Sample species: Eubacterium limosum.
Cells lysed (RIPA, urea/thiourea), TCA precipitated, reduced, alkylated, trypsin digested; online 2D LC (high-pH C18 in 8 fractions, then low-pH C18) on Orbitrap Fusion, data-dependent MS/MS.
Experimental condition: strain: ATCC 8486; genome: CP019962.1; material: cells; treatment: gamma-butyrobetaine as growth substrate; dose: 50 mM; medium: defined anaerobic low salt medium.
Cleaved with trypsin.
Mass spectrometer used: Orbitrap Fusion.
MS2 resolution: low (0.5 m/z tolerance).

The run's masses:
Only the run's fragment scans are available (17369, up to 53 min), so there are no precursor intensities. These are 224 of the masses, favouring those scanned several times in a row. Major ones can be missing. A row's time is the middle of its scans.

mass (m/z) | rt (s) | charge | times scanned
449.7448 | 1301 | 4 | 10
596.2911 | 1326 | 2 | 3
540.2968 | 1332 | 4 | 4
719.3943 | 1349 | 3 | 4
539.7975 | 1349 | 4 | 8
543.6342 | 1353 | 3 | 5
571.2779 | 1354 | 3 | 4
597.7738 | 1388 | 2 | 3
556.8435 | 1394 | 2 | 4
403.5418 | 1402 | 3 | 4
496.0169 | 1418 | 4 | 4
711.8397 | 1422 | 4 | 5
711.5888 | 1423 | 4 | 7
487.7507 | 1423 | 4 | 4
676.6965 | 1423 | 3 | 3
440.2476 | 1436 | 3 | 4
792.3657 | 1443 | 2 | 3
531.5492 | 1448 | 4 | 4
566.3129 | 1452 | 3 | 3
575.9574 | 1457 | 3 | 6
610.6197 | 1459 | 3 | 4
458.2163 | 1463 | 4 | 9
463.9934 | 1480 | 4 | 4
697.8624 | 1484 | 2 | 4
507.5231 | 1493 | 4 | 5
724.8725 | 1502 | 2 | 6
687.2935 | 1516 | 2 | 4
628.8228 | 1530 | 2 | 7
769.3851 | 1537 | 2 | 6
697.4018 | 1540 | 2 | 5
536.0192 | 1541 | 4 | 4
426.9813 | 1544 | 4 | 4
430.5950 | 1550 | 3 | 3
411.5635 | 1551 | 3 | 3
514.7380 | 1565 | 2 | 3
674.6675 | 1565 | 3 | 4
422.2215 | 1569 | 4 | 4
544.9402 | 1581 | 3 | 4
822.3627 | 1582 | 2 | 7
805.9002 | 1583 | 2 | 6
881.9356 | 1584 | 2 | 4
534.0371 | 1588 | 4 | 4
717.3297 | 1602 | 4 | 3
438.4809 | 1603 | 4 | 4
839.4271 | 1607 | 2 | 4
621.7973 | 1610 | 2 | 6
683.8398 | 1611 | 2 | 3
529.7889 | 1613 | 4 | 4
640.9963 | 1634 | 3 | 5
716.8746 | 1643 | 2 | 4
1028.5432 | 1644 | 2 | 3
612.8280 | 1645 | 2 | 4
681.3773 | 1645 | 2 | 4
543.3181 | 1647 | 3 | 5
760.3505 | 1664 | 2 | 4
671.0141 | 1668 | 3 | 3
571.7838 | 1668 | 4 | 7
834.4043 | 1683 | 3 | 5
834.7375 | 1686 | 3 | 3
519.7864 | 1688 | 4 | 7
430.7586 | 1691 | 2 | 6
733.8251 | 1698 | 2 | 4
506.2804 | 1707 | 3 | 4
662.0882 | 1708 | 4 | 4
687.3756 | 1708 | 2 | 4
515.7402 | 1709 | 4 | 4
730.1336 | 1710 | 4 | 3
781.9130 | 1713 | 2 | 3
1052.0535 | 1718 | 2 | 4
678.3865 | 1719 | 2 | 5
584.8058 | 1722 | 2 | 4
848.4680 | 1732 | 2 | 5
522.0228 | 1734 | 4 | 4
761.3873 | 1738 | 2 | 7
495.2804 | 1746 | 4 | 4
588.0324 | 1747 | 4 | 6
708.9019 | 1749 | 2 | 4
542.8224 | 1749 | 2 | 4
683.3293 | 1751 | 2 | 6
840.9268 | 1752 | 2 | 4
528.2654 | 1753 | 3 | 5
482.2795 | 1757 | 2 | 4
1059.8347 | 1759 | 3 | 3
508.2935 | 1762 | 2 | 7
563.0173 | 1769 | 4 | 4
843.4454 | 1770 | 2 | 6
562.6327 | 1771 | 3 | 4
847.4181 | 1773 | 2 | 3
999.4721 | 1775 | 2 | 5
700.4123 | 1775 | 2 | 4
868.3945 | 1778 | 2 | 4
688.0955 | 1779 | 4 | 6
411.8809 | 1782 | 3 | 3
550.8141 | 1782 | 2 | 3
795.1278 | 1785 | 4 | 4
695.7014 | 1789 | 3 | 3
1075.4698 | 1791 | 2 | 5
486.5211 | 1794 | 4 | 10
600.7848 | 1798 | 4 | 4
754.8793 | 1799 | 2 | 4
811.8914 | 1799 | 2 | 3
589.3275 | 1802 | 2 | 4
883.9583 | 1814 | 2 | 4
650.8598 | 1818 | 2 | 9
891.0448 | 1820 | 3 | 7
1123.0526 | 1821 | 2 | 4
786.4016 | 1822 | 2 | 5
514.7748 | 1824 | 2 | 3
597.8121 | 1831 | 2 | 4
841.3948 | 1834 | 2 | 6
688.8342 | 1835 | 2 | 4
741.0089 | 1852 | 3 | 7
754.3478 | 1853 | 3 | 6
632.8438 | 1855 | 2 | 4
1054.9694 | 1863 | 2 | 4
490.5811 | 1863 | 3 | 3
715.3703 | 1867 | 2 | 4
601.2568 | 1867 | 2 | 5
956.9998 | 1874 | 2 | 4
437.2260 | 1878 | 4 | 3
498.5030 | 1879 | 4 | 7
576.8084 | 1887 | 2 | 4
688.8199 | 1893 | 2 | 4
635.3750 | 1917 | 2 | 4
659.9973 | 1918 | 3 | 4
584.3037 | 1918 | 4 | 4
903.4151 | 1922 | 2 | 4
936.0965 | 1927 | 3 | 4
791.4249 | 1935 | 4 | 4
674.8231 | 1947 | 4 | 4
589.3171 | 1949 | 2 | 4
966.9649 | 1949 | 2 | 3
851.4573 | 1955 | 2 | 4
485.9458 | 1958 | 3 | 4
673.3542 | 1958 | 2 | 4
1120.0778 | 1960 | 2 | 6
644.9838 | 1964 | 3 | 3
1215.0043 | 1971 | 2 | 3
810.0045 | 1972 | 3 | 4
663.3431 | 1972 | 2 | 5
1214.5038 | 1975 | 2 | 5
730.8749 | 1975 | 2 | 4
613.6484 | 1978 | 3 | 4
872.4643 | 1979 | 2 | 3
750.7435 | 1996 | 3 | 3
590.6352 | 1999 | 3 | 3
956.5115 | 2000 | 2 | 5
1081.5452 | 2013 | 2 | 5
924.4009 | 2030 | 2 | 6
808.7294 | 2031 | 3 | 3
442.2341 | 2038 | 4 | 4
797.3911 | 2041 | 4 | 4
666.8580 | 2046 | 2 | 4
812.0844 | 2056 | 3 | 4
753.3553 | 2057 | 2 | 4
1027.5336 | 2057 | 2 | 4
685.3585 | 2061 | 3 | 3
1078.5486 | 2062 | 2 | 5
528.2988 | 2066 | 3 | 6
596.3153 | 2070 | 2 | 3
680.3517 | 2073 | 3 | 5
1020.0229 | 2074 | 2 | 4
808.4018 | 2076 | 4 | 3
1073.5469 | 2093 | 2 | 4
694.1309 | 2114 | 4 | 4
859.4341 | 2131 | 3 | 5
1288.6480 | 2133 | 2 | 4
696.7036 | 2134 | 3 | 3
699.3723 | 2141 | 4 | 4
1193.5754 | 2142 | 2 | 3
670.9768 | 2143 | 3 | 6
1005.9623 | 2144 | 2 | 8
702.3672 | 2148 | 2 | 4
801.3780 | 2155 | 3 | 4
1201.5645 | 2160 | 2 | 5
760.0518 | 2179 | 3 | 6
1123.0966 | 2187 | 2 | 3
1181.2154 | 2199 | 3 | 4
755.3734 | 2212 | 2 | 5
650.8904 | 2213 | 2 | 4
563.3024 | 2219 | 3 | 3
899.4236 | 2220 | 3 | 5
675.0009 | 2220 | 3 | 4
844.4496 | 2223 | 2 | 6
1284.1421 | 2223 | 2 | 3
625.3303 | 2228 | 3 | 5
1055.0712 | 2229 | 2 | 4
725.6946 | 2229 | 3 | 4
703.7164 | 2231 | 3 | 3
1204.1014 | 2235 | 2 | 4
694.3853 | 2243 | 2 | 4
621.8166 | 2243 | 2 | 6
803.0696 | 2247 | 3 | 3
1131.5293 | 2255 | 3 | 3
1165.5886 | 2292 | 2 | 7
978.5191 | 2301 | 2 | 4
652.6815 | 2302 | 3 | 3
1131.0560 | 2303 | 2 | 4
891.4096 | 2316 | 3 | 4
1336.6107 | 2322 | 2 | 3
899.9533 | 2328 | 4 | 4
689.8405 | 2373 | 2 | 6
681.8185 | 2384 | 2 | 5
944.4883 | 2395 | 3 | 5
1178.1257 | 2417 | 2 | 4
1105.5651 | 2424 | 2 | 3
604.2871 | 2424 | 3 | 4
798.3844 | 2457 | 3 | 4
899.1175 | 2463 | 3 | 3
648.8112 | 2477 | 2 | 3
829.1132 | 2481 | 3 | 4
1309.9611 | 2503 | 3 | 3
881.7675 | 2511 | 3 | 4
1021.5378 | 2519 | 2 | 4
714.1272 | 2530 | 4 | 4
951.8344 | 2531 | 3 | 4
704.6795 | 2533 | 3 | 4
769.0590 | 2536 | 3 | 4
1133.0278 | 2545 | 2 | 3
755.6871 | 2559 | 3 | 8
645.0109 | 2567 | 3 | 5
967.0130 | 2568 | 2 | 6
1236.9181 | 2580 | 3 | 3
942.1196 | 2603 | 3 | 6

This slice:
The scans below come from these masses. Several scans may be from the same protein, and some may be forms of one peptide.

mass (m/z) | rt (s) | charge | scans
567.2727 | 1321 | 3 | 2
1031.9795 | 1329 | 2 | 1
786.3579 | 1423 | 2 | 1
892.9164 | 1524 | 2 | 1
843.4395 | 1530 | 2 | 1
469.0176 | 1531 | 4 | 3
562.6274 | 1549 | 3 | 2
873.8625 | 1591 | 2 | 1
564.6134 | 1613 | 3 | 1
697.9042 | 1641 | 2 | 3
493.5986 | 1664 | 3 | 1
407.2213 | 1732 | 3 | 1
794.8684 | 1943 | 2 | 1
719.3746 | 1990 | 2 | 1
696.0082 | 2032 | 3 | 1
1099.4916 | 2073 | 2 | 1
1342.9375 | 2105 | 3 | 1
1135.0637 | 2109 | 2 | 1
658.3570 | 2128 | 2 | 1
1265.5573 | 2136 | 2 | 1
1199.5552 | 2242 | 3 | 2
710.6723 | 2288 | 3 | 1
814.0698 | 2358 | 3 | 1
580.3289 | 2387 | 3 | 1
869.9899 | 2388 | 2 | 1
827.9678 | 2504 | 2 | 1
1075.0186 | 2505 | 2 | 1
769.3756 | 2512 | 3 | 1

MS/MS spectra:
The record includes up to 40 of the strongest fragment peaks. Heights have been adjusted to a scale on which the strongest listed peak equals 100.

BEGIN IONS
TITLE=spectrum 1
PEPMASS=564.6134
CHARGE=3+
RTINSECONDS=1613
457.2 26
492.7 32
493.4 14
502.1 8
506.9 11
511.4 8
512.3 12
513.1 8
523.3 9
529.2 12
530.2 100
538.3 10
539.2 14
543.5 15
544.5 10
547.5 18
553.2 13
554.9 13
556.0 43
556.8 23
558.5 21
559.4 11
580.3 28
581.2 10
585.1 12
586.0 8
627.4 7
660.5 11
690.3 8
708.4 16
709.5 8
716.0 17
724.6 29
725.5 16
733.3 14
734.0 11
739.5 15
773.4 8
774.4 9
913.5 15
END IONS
Candidate sequences:
1. VGLNEEEAAAQGYNVK (prob. 0.90)
Protein: Pyridine nucleotide-disulfide oxidoreductase (B2M23_07650, A0AAC9QTB7)
What each peak is:
523.3  y4
580.3  y5
708.4  y6
913.5  b9
457.2  b9++
492.7  b10++
773.4  b15++
690.3  y6-H2O
581.2  y5 isotope
709.5  y6 isotope

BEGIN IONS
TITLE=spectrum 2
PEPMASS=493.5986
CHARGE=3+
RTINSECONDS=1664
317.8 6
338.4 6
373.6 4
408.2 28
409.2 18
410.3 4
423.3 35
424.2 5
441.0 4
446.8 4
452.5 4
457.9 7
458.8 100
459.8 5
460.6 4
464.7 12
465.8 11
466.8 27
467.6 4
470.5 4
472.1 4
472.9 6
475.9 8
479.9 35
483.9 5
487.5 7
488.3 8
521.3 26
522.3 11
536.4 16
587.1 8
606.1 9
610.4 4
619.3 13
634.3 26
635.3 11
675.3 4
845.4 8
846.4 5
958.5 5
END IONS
Candidate sequences:
1. MKHYDAVIIGFGK (prob. 0.99)
Protein: Pyridine nucleotide-disulfide oxidoreductase (B2M23_07650, A0AAC9QTB7)
What each peak is:
408.2  y4
521.3  y5
634.3  y6
317.8  y6++
610.4  y11++
675.3  b5
373.6  b6++
845.4  b7
423.3  b7++
958.5  b8
479.9  b8++
536.4  b9++
522.3  y5 isotope
635.3  y6 isotope
846.4  b7 isotope

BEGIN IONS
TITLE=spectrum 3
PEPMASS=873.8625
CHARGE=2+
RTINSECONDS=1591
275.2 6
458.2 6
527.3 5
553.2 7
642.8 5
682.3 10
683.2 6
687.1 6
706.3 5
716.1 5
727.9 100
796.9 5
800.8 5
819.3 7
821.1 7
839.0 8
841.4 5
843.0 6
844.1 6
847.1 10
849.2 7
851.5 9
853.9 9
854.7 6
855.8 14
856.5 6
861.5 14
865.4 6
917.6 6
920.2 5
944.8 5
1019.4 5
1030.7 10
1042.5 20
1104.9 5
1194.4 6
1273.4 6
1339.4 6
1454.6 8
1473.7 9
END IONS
Candidate sequences:
1. EYPDAEC[Carbamidomethyl]SLEYDQK (prob. 0.90)
Protein: Endonuclease III (nth, A0ABT5USB7)
What each peak is:
553.2  y4
682.3  y5
1042.5  y8
1454.6  y12
727.9  y12++
1194.4  b10

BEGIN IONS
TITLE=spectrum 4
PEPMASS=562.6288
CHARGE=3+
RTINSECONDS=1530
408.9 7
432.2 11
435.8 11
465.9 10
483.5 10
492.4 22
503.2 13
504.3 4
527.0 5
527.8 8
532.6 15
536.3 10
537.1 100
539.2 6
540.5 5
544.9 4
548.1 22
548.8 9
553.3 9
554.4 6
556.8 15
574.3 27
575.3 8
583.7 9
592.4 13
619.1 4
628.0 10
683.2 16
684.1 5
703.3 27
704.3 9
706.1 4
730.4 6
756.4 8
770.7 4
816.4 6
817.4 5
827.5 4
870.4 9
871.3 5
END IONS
Candidate sequences:
1. KPNTDSLNLEAAGVEK (prob. 0.99)
Protein: Pyridine nucleotide-disulfide oxidoreductase (B2M23_07650, A0AAC9QTB7)
What each peak is:
432.2  y4
503.2  y5
574.3  y6
703.3  y7
816.4  y8
408.9  y8++
465.9  y9++
756.4  b7
870.4  b8
435.8  b8++
492.4  b9++
592.4  b11++
628.0  b12++
706.1  b14++
539.2  b5-NH3
483.5  b9-H2O++
504.3  y5 isotope
575.3  y6 isotope
704.3  y7 isotope
871.3  b8 isotope

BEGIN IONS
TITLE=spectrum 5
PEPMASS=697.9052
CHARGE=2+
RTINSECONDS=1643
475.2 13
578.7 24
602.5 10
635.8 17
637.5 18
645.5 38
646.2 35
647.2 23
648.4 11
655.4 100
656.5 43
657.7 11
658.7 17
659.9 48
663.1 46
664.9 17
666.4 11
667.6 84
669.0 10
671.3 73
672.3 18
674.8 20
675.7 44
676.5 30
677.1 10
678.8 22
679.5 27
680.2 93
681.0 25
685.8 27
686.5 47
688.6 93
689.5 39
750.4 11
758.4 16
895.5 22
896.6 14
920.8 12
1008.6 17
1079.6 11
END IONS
Candidate sequences:
1. TTIALHIVAEAQK (prob. 0.99)
Protein: Protein RecA (recA, A0ABT5UK38)
What each peak is:
475.2  y4
645.5  y6
758.4  y7
895.5  y8
1008.6  y9
1079.6  y10
637.5  b6
750.4  b7
920.8  b9
688.6  p-H2O++
896.6  y8 isotope

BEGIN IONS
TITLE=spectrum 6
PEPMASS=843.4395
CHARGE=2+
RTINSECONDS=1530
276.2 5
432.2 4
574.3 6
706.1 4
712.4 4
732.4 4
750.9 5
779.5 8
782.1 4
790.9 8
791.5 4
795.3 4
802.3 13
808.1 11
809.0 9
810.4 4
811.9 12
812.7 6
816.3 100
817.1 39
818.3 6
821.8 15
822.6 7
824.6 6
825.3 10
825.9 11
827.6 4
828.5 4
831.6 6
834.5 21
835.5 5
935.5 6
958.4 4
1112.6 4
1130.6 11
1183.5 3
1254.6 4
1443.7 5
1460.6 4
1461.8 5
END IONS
Same neutral mass as scan 4, in a different charge state and at about the same time. Shared peaks include that scan's y4, y6 and y8.
Candidate sequences:
1. KPNTDSLNLEAAGVEK (prob. 0.99)
Protein: Pyridine nucleotide-disulfide oxidoreductase (B2M23_07650, A0AAC9QTB7)
What each peak is:
276.2  y2
432.2  y4
574.3  y6
816.3  y8
1130.6  y11
1460.6  y14
779.5  y15++
1183.5  b11
1254.6  b12
1443.7  y14-NH3
834.5  p-H2O++

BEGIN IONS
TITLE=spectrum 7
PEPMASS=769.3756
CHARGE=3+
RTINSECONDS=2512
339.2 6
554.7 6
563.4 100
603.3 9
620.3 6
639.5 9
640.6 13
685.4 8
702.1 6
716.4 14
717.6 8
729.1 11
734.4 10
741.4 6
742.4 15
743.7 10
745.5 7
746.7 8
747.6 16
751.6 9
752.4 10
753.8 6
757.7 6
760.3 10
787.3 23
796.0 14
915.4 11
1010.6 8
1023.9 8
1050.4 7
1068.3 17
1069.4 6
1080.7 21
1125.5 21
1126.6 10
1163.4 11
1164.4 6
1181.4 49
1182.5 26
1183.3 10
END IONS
Candidate sequences:
1. AFTDEEMDEIPLQAIDDIIK (prob. 0.90)
Protein: Uncharacterized protein (B2M23_05385, A0AAC9W2L2)
What each peak is:
603.3  y5
716.4  y6
915.4  y8
1125.5  y10
563.4  y10++
620.3  y11++
742.4  y13++
1068.3  b9
1181.4  b10
760.3  b13++
796.0  b14++
1023.9  b18++
1080.7  b19++
1010.6  y9-H2O
1050.4  b9-H2O
1163.4  b10-H2O
717.6  y6 isotope
1069.4  b9 isotope
1126.6  y10 isotope
1164.4  b10-H2O isotope
1182.5  b10 isotope

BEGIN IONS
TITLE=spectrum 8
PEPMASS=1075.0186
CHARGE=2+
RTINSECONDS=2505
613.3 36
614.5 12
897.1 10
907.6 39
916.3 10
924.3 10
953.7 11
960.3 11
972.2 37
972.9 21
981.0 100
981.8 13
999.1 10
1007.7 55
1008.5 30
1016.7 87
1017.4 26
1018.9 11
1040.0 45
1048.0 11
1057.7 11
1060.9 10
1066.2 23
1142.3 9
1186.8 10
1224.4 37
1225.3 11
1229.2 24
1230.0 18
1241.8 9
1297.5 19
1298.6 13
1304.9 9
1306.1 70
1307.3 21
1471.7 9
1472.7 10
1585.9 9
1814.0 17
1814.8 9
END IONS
Candidate sequences:
1. DQIFTHPTMSEALNDLFAV (prob. 0.90)
Protein: Pyridine nucleotide-disulfide oxidoreductase (B2M23_07650, A0AAC9QTB7)
What each peak is:
897.1  y16++
953.7  y17++
1017.4  y18++
1471.7  b13
1585.9  b14
1814.0  b16
907.6  b16++
981.0  b17++
1016.7  b18++
1066.2  p-H2O++
1472.7  b13 isotope
1814.8  b16 isotope

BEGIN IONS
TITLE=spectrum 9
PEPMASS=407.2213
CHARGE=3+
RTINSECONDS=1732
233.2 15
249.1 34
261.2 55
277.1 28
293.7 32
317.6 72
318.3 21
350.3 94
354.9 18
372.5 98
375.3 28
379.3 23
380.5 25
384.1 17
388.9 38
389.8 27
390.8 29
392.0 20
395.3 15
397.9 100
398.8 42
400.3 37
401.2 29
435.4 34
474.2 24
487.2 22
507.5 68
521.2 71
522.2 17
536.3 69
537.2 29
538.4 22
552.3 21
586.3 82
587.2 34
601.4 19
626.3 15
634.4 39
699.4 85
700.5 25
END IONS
Compared with scan 2, this peptide measures about 259.13 Da lighter. The peaks in common include scan 2's y5, y6 and y6++. Shifted by that mass, divided by the ion's charge: that scan's b7 to 586.3 (b5 here), b7++ to 293.7 (b5++ here), b8 to 699.4 (b6 here), b8++ to 350.3 (b6++ here).
Candidate sequences:
1. HYDAVIIGFGK (prob. 0.95)
Protein: Pyridine nucleotide-disulfide oxidoreductase (B2M23_07650, A0AAC9QTB7)
What each peak is:
521.2  y5
261.2  y5++
634.4  y6
317.6  y6++
487.2  b4
586.3  b5
293.7  b5++
699.4  b6
350.3  b6++
435.4  b8++
522.2  y5 isotope
587.2  b5 isotope
700.5  b6 isotope

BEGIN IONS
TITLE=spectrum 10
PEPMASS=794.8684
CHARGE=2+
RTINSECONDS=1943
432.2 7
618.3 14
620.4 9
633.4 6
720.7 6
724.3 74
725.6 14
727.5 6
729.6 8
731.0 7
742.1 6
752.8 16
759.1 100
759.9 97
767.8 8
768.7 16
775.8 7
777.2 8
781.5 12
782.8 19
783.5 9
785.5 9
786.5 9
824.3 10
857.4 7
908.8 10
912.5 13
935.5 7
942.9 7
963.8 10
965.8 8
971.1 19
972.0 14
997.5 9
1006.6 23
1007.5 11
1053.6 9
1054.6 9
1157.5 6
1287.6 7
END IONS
Candidate sequences:
1. TAEFDIMYGEGISR (prob. 0.90)
Protein: Protein RecA (recA, A0ABT5UK38)
What each peak is:
432.2  y4
618.3  y6
781.5  y7
912.5  y8
1287.6  y11
1157.5  b10

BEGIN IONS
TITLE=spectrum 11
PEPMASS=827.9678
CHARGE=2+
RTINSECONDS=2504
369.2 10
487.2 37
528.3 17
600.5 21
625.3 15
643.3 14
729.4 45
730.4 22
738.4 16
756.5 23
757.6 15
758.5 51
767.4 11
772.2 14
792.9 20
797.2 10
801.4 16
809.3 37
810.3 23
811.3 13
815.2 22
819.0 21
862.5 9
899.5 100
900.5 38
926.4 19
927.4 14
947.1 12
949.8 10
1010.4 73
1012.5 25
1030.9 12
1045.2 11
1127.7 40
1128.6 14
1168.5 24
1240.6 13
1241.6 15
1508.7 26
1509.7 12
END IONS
Candidate sequences:
1. EGDILDIAVELNIIK (prob. 0.99)
Protein: Protein RecA (recA, A0ABT5UK38)
What each peak is:
487.2  y4
600.5  y5
729.4  y6
899.5  y8
1012.5  y9
1127.7  y10
1240.6  y11
528.3  b5
643.3  b6
756.5  b7
926.4  b9
1168.5  b11
1508.7  b14
625.3  b6-H2O
738.4  b7-H2O
809.3  b8-H2O
819.0  p-H2O++
730.4  y6 isotope
810.3  b8-H2O isotope
900.5  y8 isotope
927.4  b9 isotope
1128.6  y10 isotope
1509.7  b14 isotope

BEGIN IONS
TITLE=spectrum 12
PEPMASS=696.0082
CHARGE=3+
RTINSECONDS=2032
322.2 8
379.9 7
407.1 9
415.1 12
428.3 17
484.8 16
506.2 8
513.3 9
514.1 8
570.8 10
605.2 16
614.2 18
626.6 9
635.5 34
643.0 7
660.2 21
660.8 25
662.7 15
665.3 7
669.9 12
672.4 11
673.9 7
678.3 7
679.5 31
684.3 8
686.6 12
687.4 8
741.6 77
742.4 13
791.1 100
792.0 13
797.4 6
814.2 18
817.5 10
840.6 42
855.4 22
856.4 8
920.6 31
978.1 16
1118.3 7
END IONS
Candidate sequences:
1. MDC[Carbamidomethyl]VVVIEDGLPHAVEFR (prob. 0.99)
Protein: TIGR00300 family protein (B2M23_12505, A0AAC9QV72)
What each peak is:
322.2  y2
379.9  y6++
855.4  y7
428.3  y7++
484.8  y8++
513.3  y9++
570.8  y10++
635.5  y11++
741.6  y13++
791.1  y14++
840.6  y15++
920.6  y16++
614.2  y16+++
978.1  y17++
407.1  b3
506.2  b4
605.2  b5
817.5  b7
1118.3  b10
665.3  b12++
856.4  y7 isotope

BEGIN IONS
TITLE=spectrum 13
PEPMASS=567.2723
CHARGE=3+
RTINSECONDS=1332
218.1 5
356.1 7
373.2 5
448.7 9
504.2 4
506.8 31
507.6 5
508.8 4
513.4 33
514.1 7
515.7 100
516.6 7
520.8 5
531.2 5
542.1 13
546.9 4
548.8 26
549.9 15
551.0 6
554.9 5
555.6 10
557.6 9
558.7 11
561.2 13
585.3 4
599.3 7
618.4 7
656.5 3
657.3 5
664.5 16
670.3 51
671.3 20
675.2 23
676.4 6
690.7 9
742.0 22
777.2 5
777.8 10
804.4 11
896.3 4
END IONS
Candidate sequences:
1. KDEPEAPEEGSEALAK (prob. 0.99)
Protein: Protein RecA (recA, A0ABT5UK38)
What each peak is:
218.1  y2
531.2  y5
618.4  y6
675.2  y7
804.4  y8
515.7  y10++
664.5  y13++
373.2  b3
599.3  b5
670.3  b6
896.3  b8
448.7  b8++
513.4  b9++
585.3  b11++
742.0  b14++
657.3  y7-H2O
506.8  y10-H2O++
356.1  b3-NH3
504.2  b9-H2O++
542.1  b10++ or y11-H2O++
561.2  p-H2O+++
671.3  b6 isotope

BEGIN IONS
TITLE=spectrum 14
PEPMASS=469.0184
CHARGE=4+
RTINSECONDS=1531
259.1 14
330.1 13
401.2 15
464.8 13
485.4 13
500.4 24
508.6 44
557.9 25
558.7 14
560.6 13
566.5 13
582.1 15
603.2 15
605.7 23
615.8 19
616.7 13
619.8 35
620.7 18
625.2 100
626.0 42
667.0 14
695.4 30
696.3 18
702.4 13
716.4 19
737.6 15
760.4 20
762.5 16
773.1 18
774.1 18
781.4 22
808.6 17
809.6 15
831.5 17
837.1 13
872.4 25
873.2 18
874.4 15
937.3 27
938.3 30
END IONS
Candidate sequences: no reliable match

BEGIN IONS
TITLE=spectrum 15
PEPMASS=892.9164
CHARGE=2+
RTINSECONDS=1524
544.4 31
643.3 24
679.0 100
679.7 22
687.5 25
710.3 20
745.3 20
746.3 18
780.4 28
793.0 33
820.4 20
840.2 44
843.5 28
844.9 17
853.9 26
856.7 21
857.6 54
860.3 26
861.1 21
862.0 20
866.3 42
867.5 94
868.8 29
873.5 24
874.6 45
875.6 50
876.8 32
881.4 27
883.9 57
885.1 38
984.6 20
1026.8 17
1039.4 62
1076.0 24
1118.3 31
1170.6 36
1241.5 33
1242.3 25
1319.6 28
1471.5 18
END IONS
Candidate sequences:
1. AEIDGEMGDSHVGLQAR (prob. 0.99)
Protein: Protein RecA (recA, A0ABT5UK38)
What each peak is:
544.4  y5
643.3  y6
780.4  y7
867.5  y8
1039.4  y10
1170.6  y11
679.0  y13++
1471.5  y14
793.0  y15++
857.6  y16++
1241.5  b12
883.9  p-H2O++
1242.3  b12 isotope

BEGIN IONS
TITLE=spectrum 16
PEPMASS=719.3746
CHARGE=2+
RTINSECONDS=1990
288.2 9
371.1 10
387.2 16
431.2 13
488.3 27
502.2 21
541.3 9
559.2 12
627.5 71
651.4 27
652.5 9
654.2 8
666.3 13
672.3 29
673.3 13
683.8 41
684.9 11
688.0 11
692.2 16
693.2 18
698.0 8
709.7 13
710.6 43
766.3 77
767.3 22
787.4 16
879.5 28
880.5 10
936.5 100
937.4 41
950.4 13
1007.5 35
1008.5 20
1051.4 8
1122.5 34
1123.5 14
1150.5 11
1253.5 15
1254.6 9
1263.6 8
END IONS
Candidate sequences:
1. LAMDAGLDYTVLR (prob. 0.99)
Protein: Pyridine nucleotide-disulfide oxidoreductase (B2M23_07650, A0AAC9QTB7)
What each peak is:
387.2  y3
488.3  y4
651.4  y5
766.3  y6
879.5  y7
936.5  y8
1007.5  y9
1122.5  y10
1253.5  y11
627.5  y11++
431.2  b4
502.2  b5
559.2  b6
672.3  b7
787.4  b8
950.4  b9
1051.4  b10
1150.5  b11
1263.6  b12
541.3  b6-H2O
654.2  b7-H2O
288.2  y2 or a3
710.6  p-H2O++
652.5  y5 isotope
673.3  b7 isotope
767.3  y6 isotope
880.5  y7 isotope
937.4  y8 isotope
1008.5  y9 isotope
1123.5  y10 isotope
1254.6  y11 isotope

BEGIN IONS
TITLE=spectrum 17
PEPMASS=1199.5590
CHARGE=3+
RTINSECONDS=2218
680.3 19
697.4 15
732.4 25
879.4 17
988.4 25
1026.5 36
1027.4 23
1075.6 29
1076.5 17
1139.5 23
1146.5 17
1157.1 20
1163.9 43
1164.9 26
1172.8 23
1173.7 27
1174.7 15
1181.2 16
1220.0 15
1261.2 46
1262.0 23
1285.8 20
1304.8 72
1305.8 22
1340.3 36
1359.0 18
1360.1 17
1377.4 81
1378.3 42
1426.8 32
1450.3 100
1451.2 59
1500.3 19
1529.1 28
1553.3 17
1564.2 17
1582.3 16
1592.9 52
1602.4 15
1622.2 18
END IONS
Candidate sequences: unidentified

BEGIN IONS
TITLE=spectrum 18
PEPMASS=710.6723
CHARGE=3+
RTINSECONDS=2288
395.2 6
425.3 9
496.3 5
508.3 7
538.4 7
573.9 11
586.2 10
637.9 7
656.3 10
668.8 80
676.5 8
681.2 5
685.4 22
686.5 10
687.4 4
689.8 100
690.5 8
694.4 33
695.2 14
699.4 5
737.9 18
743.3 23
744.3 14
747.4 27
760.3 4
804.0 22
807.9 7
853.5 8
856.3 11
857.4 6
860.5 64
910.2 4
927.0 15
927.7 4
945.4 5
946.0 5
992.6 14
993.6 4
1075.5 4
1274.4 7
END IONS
Candidate sequences:
1. YQVQAVADEAAQISC[Carbamidomethyl]AFMK (prob. 0.90)
Protein: Serine acetyltransferase (B2M23_19500, A0AAC9QXW5)
What each peak is:
425.3  y3
496.3  y4
656.3  y5
743.3  y6
856.3  y7
760.3  b7
1075.5  b10
538.4  b10++
573.9  b11++
1274.4  b12
637.9  b12++
694.4  b13++
737.9  b14++
853.5  b16++
927.0  b17++
992.6  b18++
685.4  b13-H2O++
744.3  y6 isotope

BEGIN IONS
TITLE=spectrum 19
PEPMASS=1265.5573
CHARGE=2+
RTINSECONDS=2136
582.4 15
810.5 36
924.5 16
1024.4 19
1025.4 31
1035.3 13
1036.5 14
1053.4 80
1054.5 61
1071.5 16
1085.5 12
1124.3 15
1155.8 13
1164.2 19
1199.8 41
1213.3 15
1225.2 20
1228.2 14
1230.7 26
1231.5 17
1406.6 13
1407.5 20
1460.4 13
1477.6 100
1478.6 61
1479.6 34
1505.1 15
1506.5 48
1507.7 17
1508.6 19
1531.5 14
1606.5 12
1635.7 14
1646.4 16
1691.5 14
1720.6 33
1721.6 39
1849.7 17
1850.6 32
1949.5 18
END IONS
Candidate sequences:
1. NPELQVEGGEPQEVEENFDWAN (prob. 0.90)
Protein: Serine acetyltransferase (B2M23_19500, A0AAC9QXW5)
What each peak is:
1024.4  y8
1477.6  y12
1606.5  y13
1720.6  y15
1849.7  y16
582.4  b5
810.5  b7
924.5  b9
1053.4  b10
1407.5  b13
1506.5  b14
1635.7  b15
1460.4  y12-NH3
1035.3  b10-H2O
1036.5  b10-NH3
1054.5  b10 isotope
1478.6  y12 isotope
1507.7  b14 isotope
1721.6  y15 isotope

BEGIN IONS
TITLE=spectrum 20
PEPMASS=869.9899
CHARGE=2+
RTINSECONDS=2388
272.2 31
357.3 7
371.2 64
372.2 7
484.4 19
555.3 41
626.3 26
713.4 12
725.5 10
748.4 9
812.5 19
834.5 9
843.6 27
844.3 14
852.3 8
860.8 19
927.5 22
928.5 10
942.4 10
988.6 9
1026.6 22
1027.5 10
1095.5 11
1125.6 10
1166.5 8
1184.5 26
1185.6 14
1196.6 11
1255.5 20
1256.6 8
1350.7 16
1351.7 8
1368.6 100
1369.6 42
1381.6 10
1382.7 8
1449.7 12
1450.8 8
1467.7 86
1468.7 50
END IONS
Candidate sequences:
1. SGAIDVAVVDSVAALVPR (prob. 0.99)
Protein: Protein RecA (recA, A0ABT5UK38)
What each peak is:
272.2  y2
371.2  y3
484.4  y4
555.3  y5
626.3  y6
725.5  y7
812.5  y8
1026.6  y10
1125.6  y11
1196.6  y12
713.4  b8
1184.5  b13
1255.5  b14
1368.6  b15
1467.7  b16
1095.5  b12-H2O
1166.5  b13-H2O
1350.7  b15-H2O
1449.7  b16-H2O
927.5  y9 or b10
860.8  p-H2O++
372.2  y3 isotope
1027.5  y10 isotope
1185.6  b13 isotope
1256.6  b14 isotope
1351.7  b15-H2O isotope
1369.6  b15 isotope
1450.8  b16-H2O isotope
1468.7  b16 isotope

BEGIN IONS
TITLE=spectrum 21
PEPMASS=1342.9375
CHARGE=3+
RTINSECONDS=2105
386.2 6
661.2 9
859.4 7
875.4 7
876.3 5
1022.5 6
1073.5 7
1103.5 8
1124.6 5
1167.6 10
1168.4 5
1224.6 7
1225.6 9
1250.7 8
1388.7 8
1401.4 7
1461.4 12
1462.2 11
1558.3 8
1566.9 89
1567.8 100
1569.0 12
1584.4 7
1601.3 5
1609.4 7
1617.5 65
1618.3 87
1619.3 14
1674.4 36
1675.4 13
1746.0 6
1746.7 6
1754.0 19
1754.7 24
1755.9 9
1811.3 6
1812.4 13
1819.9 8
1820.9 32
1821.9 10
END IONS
Candidate sequences:
1. EFNQC[Carbamidomethyl]ITPLTQEMVESYHEDDAYTTYTSTALPNR picked at isotope +2 (prob. 0.85)
2. something unlisted (prob. 0.15)
Protein: Serine acetyltransferase (B2M23_19500, A0AAC9QXW5)
What each peak is:
386.2  y3
859.4  y8
1022.5  y9
1224.6  y11
1167.6  y20++
1566.9  y27++
1617.5  y28++
1754.0  y30++
1250.7  y32+++
1103.5  b9
1820.9  b15
1401.4  b23++
661.2  b5-H2O
875.4  b7-H2O
1754.7  b30-H2O++
1811.3  b31-H2O++
1461.4  y25++ or b12
1821.9  b15 isotope

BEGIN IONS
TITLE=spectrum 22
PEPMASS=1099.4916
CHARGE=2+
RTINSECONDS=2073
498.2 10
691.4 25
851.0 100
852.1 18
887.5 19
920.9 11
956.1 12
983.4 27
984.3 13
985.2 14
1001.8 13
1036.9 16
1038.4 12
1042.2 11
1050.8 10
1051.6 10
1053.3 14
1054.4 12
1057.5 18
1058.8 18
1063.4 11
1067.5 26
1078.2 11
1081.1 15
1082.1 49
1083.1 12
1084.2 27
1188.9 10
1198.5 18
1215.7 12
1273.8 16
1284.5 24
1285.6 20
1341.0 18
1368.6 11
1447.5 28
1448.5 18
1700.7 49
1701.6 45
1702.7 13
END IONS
Candidate sequences:
1. DDGPLPGVYSDVYEAQDAMR (prob. 0.99)
Protein: TIGR00300 family protein (B2M23_12505, A0AAC9QV72)
What each peak is:
691.4  y6
983.4  y8
1284.5  y11
1447.5  y12
1700.7  y15
851.0  y15++
956.1  y17++
1042.2  y19++
498.2  b5
984.3  y8 isotope
1285.6  y11 isotope
1448.5  y12 isotope
1701.6  y15 isotope

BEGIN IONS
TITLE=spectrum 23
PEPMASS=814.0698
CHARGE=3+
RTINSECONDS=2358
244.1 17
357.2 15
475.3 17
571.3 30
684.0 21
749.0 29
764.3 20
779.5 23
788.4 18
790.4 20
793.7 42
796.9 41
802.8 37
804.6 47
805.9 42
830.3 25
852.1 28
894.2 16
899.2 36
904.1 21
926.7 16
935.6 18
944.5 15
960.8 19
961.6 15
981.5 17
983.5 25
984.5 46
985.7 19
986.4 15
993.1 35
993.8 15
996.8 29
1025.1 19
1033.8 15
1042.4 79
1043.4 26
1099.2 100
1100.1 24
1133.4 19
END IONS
Candidate sequences:
1. GIEGNPYVYTSDSLMELDVLPK (prob. 0.90)
Protein: Pyridine nucleotide-disulfide oxidoreductase (B2M23_07650, A0AAC9QTB7)
What each peak is:
244.1  y2
571.3  y5
684.0  y6
944.5  y8
830.3  b8
749.0  b14++
935.6  b17++
1099.2  b20++
796.9  y14-H2O++
357.2  y3 or b4
993.1  b18++ or b9
1042.4  y18++ or b19++

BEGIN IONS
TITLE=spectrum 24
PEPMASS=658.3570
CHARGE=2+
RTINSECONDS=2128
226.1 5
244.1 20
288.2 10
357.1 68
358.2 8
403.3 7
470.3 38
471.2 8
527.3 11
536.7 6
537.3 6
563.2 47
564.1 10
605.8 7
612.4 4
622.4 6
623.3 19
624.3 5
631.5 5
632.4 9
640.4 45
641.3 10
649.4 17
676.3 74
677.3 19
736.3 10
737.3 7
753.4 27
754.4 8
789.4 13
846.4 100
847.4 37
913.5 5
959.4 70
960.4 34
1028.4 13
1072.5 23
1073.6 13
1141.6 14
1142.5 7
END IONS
Candidate sequences:
1. NEIIGILC[Carbamidomethyl]DIR (prob. 0.99)
Protein: Serine acetyltransferase (B2M23_19500, A0AAC9QXW5)
What each peak is:
288.2  y2
403.3  y3
563.2  y4
676.3  y5
789.4  y6
846.4  y7
959.4  y8
1072.5  y9
536.7  y9++
244.1  b2
357.1  b3
470.3  b4
527.3  b5
640.4  b6
753.4  b7
913.5  b8
1028.4  b9
1141.6  b10
226.1  b2-H2O
622.4  b6-H2O
623.3  b6-NH3
736.3  b7-NH3
612.4  a6
649.4  p-H2O++
358.2  b3 isotope
471.2  b4 isotope
564.1  y4 isotope
624.3  b6-NH3 isotope
641.3  b6 isotope
677.3  y5 isotope
754.4  b7 isotope
847.4  y7 isotope
960.4  y8 isotope
1073.6  y9 isotope
1142.5  b10 isotope

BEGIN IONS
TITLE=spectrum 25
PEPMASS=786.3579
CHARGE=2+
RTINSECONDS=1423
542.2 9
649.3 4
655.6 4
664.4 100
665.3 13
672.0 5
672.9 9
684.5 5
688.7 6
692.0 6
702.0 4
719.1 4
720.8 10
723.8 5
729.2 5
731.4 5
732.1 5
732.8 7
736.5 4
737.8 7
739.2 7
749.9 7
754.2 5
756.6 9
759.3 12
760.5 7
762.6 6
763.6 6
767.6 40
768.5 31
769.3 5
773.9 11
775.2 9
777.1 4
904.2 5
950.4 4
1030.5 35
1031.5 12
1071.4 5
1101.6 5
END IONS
Candidate sequences:
1. DEPEAPEEGSEALAK (prob. 0.90)
Protein: Protein RecA (recA, A0ABT5UK38)
What each peak is:
1030.5  y10
1101.6  y11
664.4  y13++
542.2  b5
1031.5  y10 isotope

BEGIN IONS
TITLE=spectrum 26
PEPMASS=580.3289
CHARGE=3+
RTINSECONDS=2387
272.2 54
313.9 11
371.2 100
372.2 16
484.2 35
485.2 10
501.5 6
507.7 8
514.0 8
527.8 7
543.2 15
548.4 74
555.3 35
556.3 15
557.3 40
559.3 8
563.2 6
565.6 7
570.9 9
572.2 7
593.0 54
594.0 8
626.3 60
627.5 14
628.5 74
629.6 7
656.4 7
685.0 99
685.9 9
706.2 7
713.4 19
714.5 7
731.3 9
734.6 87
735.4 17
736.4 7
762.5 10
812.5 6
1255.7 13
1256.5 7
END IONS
Same neutral mass as scan 20, in a different charge state and at about the same time. Shared peaks include scan 20's b8, b14, y2, y3, y4, y5 and y6.
Candidate sequences:
1. SGAIDVAVVDSVAALVPR (prob. 0.99)
Protein: Protein RecA (recA, A0ABT5UK38)
What each peak is:
272.2  y2
371.2  y3
484.2  y4
555.3  y5
626.3  y6
313.9  y6++
514.0  y10++
563.2  y11++
762.5  y15++
543.2  b6
713.4  b8
507.7  b11++
557.3  b12++
593.0  b13++
1255.7  b14
628.5  b14++
685.0  b15++
734.6  b16++
548.4  b12-H2O++
372.2  y3 isotope
485.2  y4 isotope
556.3  y5 isotope
627.5  y6 isotope
714.5  b8 isotope

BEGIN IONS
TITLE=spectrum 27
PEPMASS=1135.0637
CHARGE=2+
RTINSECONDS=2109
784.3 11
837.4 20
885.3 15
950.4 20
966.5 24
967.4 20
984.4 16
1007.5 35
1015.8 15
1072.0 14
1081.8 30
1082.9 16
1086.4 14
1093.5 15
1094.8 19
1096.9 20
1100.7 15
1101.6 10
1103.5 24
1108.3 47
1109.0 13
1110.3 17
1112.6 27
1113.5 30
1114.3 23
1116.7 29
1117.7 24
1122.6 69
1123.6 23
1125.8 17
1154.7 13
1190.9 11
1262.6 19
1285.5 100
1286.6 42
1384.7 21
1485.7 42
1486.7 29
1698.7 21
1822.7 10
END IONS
Candidate sequences:
1. LNDLDNVTVYN[Deamidated]GLGSFVSANR (prob. 0.90)
Protein: Pyridine nucleotide-disulfide oxidoreductase (B2M23_07650, A0AAC9QTB7)
What each peak is:
837.4  y8
950.4  y9
1007.5  y10
1122.6  y11
1285.5  y12
1384.7  y13
1485.7  y14
1698.7  y16
784.3  b7
885.3  b8
984.4  b9
1262.6  b11
1822.7  b17
966.5  b9-H2O
1123.6  y11 isotope
1286.6  y12 isotope
1486.7  y14 isotope

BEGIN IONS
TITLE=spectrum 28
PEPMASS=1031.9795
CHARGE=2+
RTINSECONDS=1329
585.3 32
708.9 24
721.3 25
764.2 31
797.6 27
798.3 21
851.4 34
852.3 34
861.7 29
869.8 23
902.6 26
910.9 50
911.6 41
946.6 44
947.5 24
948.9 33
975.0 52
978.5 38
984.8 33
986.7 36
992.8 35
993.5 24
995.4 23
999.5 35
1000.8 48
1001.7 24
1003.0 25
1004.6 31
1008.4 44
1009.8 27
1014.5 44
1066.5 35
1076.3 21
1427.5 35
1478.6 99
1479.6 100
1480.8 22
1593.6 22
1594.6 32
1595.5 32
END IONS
Candidate sequences:
1. IEVGADPNSNSQSQTETSAK (prob. 0.90)
Protein: Uncharacterized protein (B2M23_05385, A0AAC9W2L2)
What each peak is:
764.2  y7
851.4  y8
1066.5  y10
1478.6  y14
1593.6  y15
797.6  y15++
861.7  y17++
910.9  y18++
585.3  b6
1427.5  b14
1479.6  y14 isotope

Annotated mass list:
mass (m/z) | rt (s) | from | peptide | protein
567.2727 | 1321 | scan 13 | KDEPEAPEEGSEALAK | recA
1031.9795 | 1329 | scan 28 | IEVGADPNSNSQSQTETSAK | Uncharacterized protein (A0AAC9W2L2)
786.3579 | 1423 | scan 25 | DEPEAPEEGSEALAK | recA
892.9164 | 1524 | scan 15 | AEIDGEMGDSHVGLQAR | recA
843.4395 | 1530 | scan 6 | KPNTDSLNLEAAGVEK | Pyridine nucleotide-disulfide oxidoreductase (A0AAC9QTB7)
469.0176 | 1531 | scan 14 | no label | -
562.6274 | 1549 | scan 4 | KPNTDSLNLEAAGVEK | Pyridine nucleotide-disulfide oxidoreductase (A0AAC9QTB7)
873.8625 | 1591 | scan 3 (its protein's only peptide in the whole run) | EYPDAEC[Carbamidomethyl]SLEYDQK | nth (rests on one peptide)
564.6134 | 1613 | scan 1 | VGLNEEEAAAQGYNVK | Pyridine nucleotide-disulfide oxidoreductase (A0AAC9QTB7)
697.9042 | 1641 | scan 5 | TTIALHIVAEAQK | recA
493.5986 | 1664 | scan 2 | MKHYDAVIIGFGK | Pyridine nucleotide-disulfide oxidoreductase (A0AAC9QTB7)
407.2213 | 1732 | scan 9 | HYDAVIIGFGK | Pyridine nucleotide-disulfide oxidoreductase (A0AAC9QTB7)
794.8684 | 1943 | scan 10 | TAEFDIMYGEGISR | recA
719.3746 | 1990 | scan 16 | LAMDAGLDYTVLR | Pyridine nucleotide-disulfide oxidoreductase (A0AAC9QTB7)
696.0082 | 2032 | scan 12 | MDC[Carbamidomethyl]VVVIEDGLPHAVEFR | TIGR00300 family protein (A0AAC9QV72)
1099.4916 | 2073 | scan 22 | DDGPLPGVYSDVYEAQDAMR | TIGR00300 family protein (A0AAC9QV72)
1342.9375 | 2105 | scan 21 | EFNQC[Carbamidomethyl]ITPLTQEMVESYHEDDAYTTYTSTALPNR picked at isotope +2 | Serine acetyltransferase (A0AAC9QXW5)
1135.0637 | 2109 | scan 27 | LNDLDNVTVYN[Deamidated]GLGSFVSANR | Pyridine nucleotide-disulfide oxidoreductase (A0AAC9QTB7)
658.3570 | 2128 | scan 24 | NEIIGILC[Carbamidomethyl]DIR | Serine acetyltransferase (A0AAC9QXW5)
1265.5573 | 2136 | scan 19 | NPELQVEGGEPQEVEENFDWAN | Serine acetyltransferase (A0AAC9QXW5)
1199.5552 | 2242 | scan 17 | no label | -
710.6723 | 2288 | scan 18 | YQVQAVADEAAQISC[Carbamidomethyl]AFMK | Serine acetyltransferase (A0AAC9QXW5)
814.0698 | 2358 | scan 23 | GIEGNPYVYTSDSLMELDVLPK | Pyridine nucleotide-disulfide oxidoreductase (A0AAC9QTB7)
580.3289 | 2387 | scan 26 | SGAIDVAVVDSVAALVPR | recA
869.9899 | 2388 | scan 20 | SGAIDVAVVDSVAALVPR | recA
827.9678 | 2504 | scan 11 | EGDILDIAVELNIIK | recA
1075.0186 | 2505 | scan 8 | DQIFTHPTMSEALNDLFAV | Pyridine nucleotide-disulfide oxidoreductase (A0AAC9QTB7)
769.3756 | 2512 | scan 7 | AFTDEEMDEIPLQAIDDIIK | Uncharacterized protein (A0AAC9W2L2)

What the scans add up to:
- Scans 1, 2, 4, 6, 8, 9, 16, 23 and 27: 8 peptides of Pyridine nucleotide-disulfide oxidoreductase (B2M23_07650, A0AAC9QTB7). These scans cover residues 1-13, 98-118, 150-171, 269-284, 356-371 and 423-454 of its 454 residues.
- Scans 5, 10, 11, 13, 15, 20, 25 and 26: 7 peptides of Protein RecA (recA, A0ABT5UK38). These scans cover residues 88-100, 150-184, 272-300 and 345-360 of its 386 residues.
- Scans 7 and 28: 2 peptides of Uncharacterized protein (B2M23_05385, A0AAC9W2L2). These scans cover residues 69-88 and 95-114 of its 116 residues.
- Scans 12 and 22: 2 peptides of TIGR00300 family protein (B2M23_12505, A0AAC9QV72). These scans cover residues 63-80 and 262-281 of its 364 residues.
- Scans 18, 19, 21 and 24: 4 peptides of Serine acetyltransferase (B2M23_19500, A0AAC9QXW5). These scans cover residues 4-48, 99-117 and 292-313 of its 313 residues.